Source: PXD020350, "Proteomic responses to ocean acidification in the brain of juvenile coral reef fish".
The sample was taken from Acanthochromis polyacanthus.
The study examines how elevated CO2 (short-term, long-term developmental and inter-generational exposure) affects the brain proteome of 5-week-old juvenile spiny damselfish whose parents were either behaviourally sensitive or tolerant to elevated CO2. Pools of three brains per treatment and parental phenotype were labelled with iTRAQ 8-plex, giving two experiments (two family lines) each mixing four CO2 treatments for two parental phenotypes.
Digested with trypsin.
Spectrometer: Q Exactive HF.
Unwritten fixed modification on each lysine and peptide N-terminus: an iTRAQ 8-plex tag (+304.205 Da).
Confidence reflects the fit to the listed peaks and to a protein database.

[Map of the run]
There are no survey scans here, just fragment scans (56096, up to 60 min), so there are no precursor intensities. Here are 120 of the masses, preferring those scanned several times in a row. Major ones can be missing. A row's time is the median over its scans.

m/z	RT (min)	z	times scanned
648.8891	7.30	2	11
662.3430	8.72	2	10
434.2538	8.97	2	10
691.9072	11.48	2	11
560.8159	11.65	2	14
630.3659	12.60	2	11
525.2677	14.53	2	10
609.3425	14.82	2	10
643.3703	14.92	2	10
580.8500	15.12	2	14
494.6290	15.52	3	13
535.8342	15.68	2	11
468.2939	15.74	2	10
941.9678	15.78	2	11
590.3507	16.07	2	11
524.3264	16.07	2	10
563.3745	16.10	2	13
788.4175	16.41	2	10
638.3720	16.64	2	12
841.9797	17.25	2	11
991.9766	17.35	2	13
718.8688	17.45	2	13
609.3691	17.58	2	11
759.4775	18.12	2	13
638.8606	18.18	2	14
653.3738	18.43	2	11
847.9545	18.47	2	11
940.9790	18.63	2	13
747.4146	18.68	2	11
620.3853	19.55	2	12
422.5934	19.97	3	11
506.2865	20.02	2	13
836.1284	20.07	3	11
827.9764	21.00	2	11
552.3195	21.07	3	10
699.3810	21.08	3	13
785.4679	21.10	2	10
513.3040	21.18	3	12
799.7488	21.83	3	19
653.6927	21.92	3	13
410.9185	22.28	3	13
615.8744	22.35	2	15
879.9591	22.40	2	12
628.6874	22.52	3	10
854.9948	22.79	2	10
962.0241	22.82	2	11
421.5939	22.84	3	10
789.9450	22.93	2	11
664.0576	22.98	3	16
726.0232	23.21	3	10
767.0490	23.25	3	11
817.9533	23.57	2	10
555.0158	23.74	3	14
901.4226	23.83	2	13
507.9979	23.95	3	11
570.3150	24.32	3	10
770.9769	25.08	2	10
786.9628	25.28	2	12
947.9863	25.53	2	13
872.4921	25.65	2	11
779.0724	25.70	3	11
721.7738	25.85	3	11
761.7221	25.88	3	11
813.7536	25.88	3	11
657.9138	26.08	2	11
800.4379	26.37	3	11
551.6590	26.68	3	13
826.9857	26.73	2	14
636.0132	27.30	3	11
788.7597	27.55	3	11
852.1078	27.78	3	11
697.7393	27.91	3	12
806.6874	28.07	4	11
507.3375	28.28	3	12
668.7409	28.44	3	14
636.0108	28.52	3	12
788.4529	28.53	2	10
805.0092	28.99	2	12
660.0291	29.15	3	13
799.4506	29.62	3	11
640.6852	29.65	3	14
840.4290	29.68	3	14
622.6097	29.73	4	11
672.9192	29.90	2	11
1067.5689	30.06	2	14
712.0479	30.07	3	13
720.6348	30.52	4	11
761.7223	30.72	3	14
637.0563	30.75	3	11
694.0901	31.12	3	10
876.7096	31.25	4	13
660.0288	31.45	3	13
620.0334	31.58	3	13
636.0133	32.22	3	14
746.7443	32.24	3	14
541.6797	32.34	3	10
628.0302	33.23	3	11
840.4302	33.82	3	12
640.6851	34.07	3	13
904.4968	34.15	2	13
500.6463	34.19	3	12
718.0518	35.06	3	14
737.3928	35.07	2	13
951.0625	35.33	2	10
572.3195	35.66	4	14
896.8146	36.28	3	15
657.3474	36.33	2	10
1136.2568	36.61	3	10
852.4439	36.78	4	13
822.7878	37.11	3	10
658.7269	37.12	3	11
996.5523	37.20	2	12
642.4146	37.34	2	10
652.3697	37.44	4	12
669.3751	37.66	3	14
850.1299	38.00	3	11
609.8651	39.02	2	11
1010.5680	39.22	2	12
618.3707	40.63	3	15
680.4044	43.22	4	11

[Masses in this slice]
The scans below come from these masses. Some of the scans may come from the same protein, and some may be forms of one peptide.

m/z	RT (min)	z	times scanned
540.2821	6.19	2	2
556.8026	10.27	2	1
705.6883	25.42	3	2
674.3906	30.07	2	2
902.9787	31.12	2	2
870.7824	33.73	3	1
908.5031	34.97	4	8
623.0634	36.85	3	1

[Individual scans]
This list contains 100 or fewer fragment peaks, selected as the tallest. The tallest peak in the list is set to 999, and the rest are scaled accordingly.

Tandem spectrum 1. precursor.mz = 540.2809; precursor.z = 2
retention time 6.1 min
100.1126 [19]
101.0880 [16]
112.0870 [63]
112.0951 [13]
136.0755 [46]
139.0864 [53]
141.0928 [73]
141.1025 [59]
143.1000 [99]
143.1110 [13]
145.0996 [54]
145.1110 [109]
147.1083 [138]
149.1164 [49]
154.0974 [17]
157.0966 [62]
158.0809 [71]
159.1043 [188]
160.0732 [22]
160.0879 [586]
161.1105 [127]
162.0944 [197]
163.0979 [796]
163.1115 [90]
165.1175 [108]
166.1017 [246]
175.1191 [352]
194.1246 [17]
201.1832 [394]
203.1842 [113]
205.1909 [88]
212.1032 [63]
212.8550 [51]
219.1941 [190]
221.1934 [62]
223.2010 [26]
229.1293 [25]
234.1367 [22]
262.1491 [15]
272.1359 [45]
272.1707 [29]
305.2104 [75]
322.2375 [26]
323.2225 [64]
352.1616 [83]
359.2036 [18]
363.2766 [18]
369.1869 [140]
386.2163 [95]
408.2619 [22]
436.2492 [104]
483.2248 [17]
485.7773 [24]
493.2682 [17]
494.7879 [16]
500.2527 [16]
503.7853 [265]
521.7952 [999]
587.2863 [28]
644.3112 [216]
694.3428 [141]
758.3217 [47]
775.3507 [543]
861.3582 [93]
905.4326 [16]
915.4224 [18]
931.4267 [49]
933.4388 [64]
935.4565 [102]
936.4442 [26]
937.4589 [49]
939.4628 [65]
Marked peaks:
m/z 175.1191: y1 +R
m/z 386.2163: y3 +PN
m/z 500.2527: y4 +N
m/z 587.2863: y5 +S
m/z 644.3112: y6 +G
m/z 436.2492: b1 +M
m/z 493.2682: b2 +G
m/z 694.3428: b4 +SN
m/z 905.4326: b6 +PN
m/z 272.1359: y2-NH3
m/z 369.1869: y3-NH3
m/z 483.2248: y4-NH3
m/z 408.2619: a1
m/z 112.0870: immonium R-NH3
m/z 305.2104: intact tag
Proposed sequence: MGSNPNR
Posterior probability: 90%
From: Elongation factor G, mitochondrial (GFM1, A0A3Q1GI08)

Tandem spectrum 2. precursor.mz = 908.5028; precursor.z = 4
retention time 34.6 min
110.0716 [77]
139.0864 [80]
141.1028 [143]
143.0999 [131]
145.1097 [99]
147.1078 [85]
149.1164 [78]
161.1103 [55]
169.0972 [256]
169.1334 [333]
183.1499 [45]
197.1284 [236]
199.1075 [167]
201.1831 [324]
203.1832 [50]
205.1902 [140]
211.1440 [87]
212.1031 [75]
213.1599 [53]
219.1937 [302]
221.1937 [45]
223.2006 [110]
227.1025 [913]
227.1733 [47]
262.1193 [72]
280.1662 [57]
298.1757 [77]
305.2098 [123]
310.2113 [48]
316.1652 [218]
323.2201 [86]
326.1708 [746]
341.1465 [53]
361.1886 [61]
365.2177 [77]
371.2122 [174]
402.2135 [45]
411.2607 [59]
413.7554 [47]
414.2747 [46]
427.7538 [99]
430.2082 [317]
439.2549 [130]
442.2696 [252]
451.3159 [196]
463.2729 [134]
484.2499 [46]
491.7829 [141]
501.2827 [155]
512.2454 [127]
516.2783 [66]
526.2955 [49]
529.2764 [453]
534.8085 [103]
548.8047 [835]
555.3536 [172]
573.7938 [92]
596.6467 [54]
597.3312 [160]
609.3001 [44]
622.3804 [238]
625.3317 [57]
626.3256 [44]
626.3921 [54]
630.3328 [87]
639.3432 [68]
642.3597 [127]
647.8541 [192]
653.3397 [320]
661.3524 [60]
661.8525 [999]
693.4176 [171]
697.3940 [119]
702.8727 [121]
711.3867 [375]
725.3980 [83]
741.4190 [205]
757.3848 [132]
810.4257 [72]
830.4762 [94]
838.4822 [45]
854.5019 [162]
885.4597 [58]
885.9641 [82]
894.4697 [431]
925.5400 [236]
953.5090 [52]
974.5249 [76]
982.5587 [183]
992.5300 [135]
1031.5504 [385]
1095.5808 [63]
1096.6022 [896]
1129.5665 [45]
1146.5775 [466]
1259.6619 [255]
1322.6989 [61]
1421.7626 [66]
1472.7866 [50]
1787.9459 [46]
Marked peaks: none
Proposed sequence: not identified

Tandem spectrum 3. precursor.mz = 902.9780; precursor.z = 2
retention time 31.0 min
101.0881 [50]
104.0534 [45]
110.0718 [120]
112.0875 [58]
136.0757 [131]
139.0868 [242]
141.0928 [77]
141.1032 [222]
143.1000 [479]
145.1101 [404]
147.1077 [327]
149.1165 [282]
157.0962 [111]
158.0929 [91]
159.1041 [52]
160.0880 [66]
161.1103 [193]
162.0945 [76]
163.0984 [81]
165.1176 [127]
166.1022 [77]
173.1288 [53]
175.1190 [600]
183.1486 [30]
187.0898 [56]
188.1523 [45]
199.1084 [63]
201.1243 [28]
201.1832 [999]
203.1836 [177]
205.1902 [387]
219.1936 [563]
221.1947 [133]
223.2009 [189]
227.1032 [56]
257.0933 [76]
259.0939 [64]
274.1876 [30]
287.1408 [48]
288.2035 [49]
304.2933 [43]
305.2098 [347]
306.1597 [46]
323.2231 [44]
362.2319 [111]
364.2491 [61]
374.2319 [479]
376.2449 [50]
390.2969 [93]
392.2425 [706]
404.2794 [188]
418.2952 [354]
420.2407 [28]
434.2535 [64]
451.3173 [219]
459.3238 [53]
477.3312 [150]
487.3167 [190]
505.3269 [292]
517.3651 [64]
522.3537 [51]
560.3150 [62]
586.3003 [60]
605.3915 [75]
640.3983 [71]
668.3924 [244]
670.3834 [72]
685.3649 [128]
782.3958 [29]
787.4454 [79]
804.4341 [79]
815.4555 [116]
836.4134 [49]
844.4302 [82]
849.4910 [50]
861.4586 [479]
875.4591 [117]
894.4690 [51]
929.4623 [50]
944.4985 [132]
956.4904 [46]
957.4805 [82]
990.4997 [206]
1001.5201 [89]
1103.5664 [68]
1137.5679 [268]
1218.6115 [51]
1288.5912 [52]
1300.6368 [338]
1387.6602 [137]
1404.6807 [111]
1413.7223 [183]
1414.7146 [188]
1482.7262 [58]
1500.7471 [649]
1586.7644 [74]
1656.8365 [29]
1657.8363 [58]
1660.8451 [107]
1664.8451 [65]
Marked peaks:
m/z 175.1190: y1 +R
m/z 274.1876: y2 +V
m/z 560.3150: y5 +GQT
m/z 804.4341: y7 +PF
m/z 861.4586: y8 +G
m/z 990.4997: y9 +E
m/z 1137.5679: y10 +F
m/z 1300.6368: y11 +Y
m/z 1413.7223: y12 +I
m/z 392.2425: b1 +S
m/z 505.3269: b2 +I
m/z 668.3924: b3 +Y
m/z 815.4555: b4 +F
m/z 944.4985: b5 +E
m/z 1001.5201: b6 +G
m/z 158.0929: y1-NH3
m/z 844.4302: y8-NH3
m/z 487.3167: b2-H2O
m/z 364.2491: a1
m/z 477.3312: a2
m/z 640.3983: a3
m/z 894.4690: prec-NH3(2+)
m/z 112.0875: immonium R-NH3
m/z 136.0757: immonium Y
m/z 305.2098: intact tag
m/z 1414.7146: y12 iso1
Proposed sequence: SIYFEGPFGQTVR
Posterior probability: 99%
From: Elongation factor G, mitochondrial (GFM1, A0A3Q1GI08)

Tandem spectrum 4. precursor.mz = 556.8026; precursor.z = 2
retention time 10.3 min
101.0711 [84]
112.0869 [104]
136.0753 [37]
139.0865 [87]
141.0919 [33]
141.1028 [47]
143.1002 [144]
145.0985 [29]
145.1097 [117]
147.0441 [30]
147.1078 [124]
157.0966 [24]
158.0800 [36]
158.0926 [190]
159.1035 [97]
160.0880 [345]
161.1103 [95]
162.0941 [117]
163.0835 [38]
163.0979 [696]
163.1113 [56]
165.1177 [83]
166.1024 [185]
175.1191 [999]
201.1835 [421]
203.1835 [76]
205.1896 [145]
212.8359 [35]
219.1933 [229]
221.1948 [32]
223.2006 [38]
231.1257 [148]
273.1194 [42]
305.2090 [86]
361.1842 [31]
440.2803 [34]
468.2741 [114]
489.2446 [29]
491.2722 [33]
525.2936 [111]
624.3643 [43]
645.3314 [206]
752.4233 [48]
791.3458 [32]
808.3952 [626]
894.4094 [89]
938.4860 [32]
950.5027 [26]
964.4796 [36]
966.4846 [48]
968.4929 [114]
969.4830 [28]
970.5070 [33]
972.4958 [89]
Marked peaks:
m/z 175.1191: y1 +R
m/z 361.1842: y3 +AD
m/z 489.2446: y4 +Q
m/z 645.3314: y6 +GV
m/z 468.2741: b1 +Y
m/z 525.2936: b2 +G
m/z 624.3643: b3 +V
m/z 752.4233: b4 +Q
m/z 938.4860: b6 +AD
m/z 158.0926: y1-NH3
m/z 273.1194: y2-NH3
m/z 440.2803: a1
m/z 101.0711: immonium Q
m/z 112.0869: immonium R-NH3
m/z 136.0753: immonium Y
Proposed sequence: YGVQADR
Posterior probability: 98%
From: Hematopoietic cell-specific Lyn substrate 1 (A0A3Q1H4B7)

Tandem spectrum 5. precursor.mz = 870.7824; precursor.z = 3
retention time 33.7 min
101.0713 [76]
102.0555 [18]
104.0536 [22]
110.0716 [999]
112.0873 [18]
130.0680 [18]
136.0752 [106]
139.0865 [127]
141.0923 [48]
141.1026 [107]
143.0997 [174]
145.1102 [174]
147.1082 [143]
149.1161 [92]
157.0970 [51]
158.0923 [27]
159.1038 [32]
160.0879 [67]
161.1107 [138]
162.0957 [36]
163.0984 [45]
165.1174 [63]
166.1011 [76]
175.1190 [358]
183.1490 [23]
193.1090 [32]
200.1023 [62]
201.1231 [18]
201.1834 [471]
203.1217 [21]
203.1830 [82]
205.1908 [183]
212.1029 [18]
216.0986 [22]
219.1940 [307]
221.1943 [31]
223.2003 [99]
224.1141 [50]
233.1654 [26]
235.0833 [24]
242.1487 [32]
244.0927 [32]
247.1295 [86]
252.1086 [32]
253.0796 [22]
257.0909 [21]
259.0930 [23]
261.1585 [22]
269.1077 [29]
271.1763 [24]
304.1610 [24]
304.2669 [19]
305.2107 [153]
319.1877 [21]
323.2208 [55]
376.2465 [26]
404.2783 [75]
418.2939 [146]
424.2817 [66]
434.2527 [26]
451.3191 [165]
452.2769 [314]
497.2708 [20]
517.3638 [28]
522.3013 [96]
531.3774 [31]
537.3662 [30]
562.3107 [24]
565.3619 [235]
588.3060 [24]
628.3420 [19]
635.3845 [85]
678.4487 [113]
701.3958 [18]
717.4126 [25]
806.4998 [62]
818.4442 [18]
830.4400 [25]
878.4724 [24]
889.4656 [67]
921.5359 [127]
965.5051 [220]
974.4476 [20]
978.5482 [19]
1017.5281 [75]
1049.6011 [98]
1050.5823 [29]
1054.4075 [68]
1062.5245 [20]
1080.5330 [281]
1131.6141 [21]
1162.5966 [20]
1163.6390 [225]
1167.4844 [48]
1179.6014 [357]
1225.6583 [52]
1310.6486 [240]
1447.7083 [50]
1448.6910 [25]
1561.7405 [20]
Marked peaks:
m/z 175.1190: y1 +R
m/z 522.3013: y4 +SFI
m/z 635.3845: y5 +I
m/z 878.4724: y7 +NE
m/z 965.5051: y8 +S
m/z 1080.5330: y9 +D
m/z 1179.6014: y10 +V
m/z 1310.6486: y11 +M
m/z 1447.7083: y12 +H
m/z 1561.7405: y13 +N
m/z 452.2769: b1 +F
m/z 565.3619: b2 +I
m/z 678.4487: b3 +L
m/z 806.4998: b4 +Q
m/z 921.5359: b5 +D
m/z 978.5482: b6 +G
m/z 1049.6011: b7 +A
m/z 1163.6390: b8 +N
m/z 158.0923: y1-NH3
m/z 271.1763: y2-NH3
m/z 1062.5245: y9-H2O
m/z 1162.5966: y10-NH3
m/z 424.2817: a1
m/z 537.3662: a2
m/z 201.1231: int. IS
m/z 216.0986: int. QD-CO
m/z 224.1141: int. NH-CO
m/z 233.1654: int. FI-CO
m/z 242.1487: int. LQ
m/z 244.0927: int. QD
m/z 252.1086: int. NH
m/z 261.1585: int. FI
m/z 269.1077: int. HM
m/z 101.0713: immonium Q
m/z 102.0555: immonium E
m/z 104.0536: immonium M
m/z 110.0716: immonium H
m/z 112.0873: immonium R-NH3
m/z 305.2107: intact tag
Proposed sequence: FILQDGANHMVDSNEISFIR
Posterior probability: 99%
From: Elongation factor G, mitochondrial (GFM1, A0A3Q1GI08)

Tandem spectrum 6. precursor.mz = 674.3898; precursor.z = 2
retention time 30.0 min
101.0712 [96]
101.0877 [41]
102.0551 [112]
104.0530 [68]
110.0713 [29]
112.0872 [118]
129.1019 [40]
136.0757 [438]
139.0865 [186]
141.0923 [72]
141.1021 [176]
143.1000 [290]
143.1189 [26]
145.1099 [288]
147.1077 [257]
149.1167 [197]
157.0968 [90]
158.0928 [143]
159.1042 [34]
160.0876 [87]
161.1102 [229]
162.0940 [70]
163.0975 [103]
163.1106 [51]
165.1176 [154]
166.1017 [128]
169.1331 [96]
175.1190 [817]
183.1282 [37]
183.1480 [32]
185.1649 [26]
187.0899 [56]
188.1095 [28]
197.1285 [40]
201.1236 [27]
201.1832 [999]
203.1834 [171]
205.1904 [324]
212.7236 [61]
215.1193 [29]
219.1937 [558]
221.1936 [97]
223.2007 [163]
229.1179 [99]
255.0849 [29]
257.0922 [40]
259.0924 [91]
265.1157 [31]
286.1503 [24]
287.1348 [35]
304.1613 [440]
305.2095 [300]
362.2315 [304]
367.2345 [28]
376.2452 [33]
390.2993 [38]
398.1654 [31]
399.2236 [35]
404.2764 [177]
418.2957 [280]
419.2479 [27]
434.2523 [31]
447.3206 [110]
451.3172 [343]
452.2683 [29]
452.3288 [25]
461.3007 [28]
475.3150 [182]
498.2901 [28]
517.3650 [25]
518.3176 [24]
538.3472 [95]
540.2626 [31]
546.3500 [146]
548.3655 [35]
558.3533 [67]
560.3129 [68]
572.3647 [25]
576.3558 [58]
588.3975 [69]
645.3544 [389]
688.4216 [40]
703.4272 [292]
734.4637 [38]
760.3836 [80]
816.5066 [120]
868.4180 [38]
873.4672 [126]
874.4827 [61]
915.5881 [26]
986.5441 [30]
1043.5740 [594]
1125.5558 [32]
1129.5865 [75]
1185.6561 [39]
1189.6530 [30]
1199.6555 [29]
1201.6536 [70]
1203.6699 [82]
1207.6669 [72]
Marked peaks:
m/z 175.1190: y1 +R
m/z 304.1613: y2 +E
m/z 645.3544: y5 +LVE
m/z 760.3836: y6 +D
m/z 873.4672: y7 +I
m/z 986.5441: y8 +I
m/z 362.2315: b1 +G
m/z 475.3150: b2 +I
m/z 588.3975: b3 +I
m/z 703.4272: b4 +D
m/z 816.5066: b5 +L
m/z 915.5881: b6 +V
m/z 158.0928: y1-NH3
m/z 286.1503: y2-H2O
m/z 287.1348: y2-NH3
m/z 447.3206: a2
m/z 102.0551: immonium E
m/z 112.0872: immonium R-NH3
m/z 305.2095: intact tag
Proposed sequence: GIIDLVEER
Posterior probability: 99%
From: Elongation factor G, mitochondrial (GFM1, A0A3Q1GI08)

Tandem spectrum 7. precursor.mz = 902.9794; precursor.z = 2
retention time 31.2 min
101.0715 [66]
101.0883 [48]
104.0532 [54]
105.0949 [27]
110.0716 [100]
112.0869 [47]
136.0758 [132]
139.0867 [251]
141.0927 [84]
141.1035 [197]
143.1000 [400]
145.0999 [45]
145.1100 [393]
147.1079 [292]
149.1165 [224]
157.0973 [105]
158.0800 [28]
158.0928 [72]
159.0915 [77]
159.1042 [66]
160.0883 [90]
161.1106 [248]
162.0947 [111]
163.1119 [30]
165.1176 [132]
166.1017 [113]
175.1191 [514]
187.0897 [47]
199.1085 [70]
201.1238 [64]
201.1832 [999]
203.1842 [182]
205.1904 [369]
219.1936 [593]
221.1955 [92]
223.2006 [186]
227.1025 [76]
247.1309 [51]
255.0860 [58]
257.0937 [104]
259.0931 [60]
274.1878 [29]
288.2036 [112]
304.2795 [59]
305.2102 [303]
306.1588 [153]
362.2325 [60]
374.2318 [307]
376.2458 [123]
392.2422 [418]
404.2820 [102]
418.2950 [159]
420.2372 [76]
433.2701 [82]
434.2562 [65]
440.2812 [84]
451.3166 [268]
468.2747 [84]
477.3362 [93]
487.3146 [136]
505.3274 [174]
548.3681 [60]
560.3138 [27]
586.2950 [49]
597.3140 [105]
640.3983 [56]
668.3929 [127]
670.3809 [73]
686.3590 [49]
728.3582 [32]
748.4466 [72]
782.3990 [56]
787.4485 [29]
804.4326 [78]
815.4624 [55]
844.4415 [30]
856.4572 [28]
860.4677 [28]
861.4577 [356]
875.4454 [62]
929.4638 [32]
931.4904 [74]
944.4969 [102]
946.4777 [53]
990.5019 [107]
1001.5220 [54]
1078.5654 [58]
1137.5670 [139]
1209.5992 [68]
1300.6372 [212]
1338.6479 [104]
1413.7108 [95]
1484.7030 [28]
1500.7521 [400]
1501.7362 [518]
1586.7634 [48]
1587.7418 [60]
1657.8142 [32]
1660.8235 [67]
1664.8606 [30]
The same precursor as scan 3 and at about the same time. Recurring here: scan 3's y2, y5, y7, y8, y9, y10, y11 and y12.
Marked peaks:
m/z 175.1191: y1 +R
m/z 274.1878: y2 +V
m/z 560.3138: y5 +GQT
m/z 804.4326: y7 +PF
m/z 861.4577: y8 +G
m/z 990.5019: y9 +E
m/z 1137.5670: y10 +F
m/z 1300.6372: y11 +Y
m/z 1413.7108: y12 +I
m/z 392.2422: b1 +S
m/z 505.3274: b2 +I
m/z 668.3929: b3 +Y
m/z 815.4624: b4 +F
m/z 944.4969: b5 +E
m/z 1001.5220: b6 +G
m/z 158.0928: y1-NH3
m/z 844.4415: y8-NH3
m/z 487.3146: b2-H2O
m/z 477.3362: a2
m/z 640.3983: a3
m/z 101.0715: immonium Q
m/z 112.0869: immonium R-NH3
m/z 136.0758: immonium Y
m/z 305.2102: intact tag
Proposed sequence: SIYFEGPFGQTVR
Posterior probability: 99%
From: Elongation factor G, mitochondrial (GFM1, A0A3Q1GI08)

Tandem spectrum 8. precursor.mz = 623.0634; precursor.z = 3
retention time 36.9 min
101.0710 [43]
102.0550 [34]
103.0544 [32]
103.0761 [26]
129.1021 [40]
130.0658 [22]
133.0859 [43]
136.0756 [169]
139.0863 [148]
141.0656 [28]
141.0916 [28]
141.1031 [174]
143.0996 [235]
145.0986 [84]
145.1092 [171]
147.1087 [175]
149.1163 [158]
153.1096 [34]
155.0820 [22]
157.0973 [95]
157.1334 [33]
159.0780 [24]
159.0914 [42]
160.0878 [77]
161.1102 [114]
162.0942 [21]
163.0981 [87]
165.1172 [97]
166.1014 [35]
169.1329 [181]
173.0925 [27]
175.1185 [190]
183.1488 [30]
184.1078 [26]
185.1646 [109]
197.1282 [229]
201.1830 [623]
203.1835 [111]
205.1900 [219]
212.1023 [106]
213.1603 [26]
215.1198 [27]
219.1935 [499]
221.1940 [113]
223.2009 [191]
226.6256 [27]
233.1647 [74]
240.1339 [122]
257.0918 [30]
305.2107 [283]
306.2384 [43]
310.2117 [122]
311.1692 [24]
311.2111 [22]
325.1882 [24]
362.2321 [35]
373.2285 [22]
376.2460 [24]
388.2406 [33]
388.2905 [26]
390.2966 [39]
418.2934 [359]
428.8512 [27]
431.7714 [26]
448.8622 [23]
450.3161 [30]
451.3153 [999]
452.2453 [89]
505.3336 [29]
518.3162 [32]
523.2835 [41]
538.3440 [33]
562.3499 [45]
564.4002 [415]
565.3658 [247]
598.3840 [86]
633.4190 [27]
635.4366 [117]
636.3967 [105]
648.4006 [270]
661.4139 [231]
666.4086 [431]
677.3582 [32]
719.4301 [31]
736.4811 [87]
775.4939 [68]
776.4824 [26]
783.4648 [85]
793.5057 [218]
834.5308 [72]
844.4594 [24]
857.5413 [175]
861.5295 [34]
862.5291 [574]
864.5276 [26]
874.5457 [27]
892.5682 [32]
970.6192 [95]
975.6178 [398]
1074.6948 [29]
Marked peaks:
m/z 451.3153: y1 +K
m/z 564.4002: y2 +L
m/z 635.4366: y3 +A
m/z 736.4811: y4 +T
m/z 793.5057: y5 +G
m/z 892.5682: y6 +V
m/z 418.2934: b1 +L
m/z 565.3658: b2 +F
m/z 666.4086: b3 +T
m/z 862.5291: b5 +PV
m/z 975.6178: b6 +L
m/z 1074.6948: b7 +V
m/z 775.4939: y5-H2O
m/z 776.4824: y5-NH3
m/z 648.4006: b3-H2O
m/z 390.2966: a1
m/z 834.5308: a5
m/z 310.2117: int. PVL
m/z 305.2107: intact tag
Proposed sequence: LFTPVLVGTALK
Posterior probability: 99%
From: Elongation factor G, mitochondrial (GFM1, A0A3Q1GI08)
Further peaks fit a co-eluting peptide: LSGVPVLIFANK/3 at m/z 622.72, with b3 562.3499, y3 636.3967, b4 661.4139, y4 783.4648, b6 857.5413, b7 970.6192

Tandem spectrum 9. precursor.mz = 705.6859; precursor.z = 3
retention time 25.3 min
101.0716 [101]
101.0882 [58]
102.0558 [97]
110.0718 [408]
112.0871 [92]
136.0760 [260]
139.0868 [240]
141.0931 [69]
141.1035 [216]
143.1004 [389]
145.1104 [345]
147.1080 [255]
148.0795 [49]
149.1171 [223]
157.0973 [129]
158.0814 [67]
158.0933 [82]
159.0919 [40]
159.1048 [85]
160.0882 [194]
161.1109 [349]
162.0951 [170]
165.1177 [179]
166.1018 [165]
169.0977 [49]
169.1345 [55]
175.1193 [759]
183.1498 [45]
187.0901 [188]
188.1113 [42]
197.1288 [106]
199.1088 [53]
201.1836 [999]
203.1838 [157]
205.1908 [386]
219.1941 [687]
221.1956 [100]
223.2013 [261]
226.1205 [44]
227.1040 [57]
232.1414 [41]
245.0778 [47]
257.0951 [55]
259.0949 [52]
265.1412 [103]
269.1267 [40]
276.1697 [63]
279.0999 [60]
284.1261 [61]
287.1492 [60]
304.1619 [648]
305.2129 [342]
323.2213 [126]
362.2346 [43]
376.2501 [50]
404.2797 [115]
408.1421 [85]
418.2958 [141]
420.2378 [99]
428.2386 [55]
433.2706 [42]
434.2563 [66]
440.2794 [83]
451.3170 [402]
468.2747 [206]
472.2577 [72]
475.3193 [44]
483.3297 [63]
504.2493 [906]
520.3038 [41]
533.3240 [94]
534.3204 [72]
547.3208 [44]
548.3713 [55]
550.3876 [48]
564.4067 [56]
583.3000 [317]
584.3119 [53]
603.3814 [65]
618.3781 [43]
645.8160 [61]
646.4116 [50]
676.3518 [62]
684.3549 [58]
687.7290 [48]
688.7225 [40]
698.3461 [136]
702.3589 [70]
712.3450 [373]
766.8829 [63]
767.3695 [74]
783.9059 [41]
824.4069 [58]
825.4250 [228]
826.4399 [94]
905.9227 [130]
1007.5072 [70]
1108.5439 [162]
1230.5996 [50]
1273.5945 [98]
Marked peaks:
m/z 175.1193: y1 +R
m/z 304.1619: y2 +E
m/z 504.2493: y4 +AE
m/z 1007.5072: y8
m/z 645.8160: y11(2+) +PAD
m/z 702.3589: y12(2+) +I
m/z 766.8829: y13(2+) +E
m/z 468.2747: b1 +Y
m/z 583.3000: b2 +D
m/z 712.3450: b3 +E
m/z 825.4250: b4 +I
m/z 1108.5439: b7 +PAD
m/z 158.0933: y1-NH3
m/z 1273.5945: y11-NH3
m/z 440.2794: a1
m/z 684.3549: a3
m/z 284.1261: int. PAD
m/z 102.0558: immonium E
m/z 112.0871: immonium R-NH3
m/z 136.0760: immonium Y
m/z 305.2129: intact tag
Proposed sequence: YDEIPADFRAEAEER
Posterior probability: 90%
From: Elongation factor G, mitochondrial (GFM1, A0A3Q1GI08)

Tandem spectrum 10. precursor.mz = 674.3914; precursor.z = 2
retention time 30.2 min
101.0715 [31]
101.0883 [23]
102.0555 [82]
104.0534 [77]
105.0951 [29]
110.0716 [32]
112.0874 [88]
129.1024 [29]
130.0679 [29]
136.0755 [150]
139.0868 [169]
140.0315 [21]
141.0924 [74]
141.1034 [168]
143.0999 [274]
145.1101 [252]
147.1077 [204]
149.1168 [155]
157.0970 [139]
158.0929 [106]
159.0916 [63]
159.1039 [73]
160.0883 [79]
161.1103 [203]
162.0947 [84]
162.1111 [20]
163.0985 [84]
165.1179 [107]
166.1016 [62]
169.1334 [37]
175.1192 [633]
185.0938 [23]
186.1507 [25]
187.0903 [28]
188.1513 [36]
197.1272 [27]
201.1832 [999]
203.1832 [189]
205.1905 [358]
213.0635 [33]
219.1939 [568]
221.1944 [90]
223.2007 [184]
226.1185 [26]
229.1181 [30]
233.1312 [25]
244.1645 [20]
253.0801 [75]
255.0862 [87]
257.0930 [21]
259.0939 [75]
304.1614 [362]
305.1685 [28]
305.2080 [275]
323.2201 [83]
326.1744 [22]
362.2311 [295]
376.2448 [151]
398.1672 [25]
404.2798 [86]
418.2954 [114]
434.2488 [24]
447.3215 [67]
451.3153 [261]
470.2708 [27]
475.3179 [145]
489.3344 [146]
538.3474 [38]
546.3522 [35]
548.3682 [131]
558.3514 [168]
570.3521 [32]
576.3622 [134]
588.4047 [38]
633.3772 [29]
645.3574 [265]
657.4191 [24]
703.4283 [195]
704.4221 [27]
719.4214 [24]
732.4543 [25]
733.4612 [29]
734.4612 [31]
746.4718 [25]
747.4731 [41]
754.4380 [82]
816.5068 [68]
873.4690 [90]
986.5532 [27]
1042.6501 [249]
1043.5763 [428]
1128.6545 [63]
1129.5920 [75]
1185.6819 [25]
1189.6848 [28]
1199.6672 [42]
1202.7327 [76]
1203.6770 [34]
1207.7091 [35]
Same precursor as scan 6 and at about the same time. Shared peaks include scan 6's b3, b4, b5, y1, y2, y5, y7 and y8.
Marked peaks:
m/z 175.1192: y1 +R
m/z 304.1614: y2 +E
m/z 645.3574: y5 +LVE
m/z 873.4690: y7 +ID
m/z 986.5532: y8 +I
m/z 362.2311: b1 +G
m/z 475.3179: b2 +I
m/z 588.4047: b3 +I
m/z 703.4283: b4 +D
m/z 816.5068: b5 +L
m/z 158.0929: y1-NH3
m/z 447.3215: a2
m/z 102.0555: immonium E
m/z 112.0874: immonium R-NH3
Proposed sequence: GIIDLVEER
Posterior probability: 99%
From: Elongation factor G, mitochondrial (GFM1, A0A3Q1GI08)

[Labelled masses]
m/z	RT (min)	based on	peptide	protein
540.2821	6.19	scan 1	MGSNPNR	GFM1
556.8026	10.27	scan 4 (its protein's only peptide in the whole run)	YGVQADR	Hematopoietic cell-specific Lyn substrate 1 (A0A3Q1H4B7) (rests on one peptide)
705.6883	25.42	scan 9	YDEIPADFRAEAEER	GFM1
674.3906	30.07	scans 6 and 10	GIIDLVEER	GFM1
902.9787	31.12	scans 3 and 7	SIYFEGPFGQTVR	GFM1
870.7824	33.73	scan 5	FILQDGANHMVDSNEISFIR	GFM1
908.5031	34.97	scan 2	unlabelled	-
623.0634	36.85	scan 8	LFTPVLVGTALK	GFM1

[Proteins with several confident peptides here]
- Scans 1, 3, 5, 6, 7, 8, 9 and 10: 6 peptides of Elongation factor G, mitochondrial (GFM1, A0A3Q1GI08). These scans cover residues 177-183, 211-247, 289-300 and 606-625 of its 701 residues.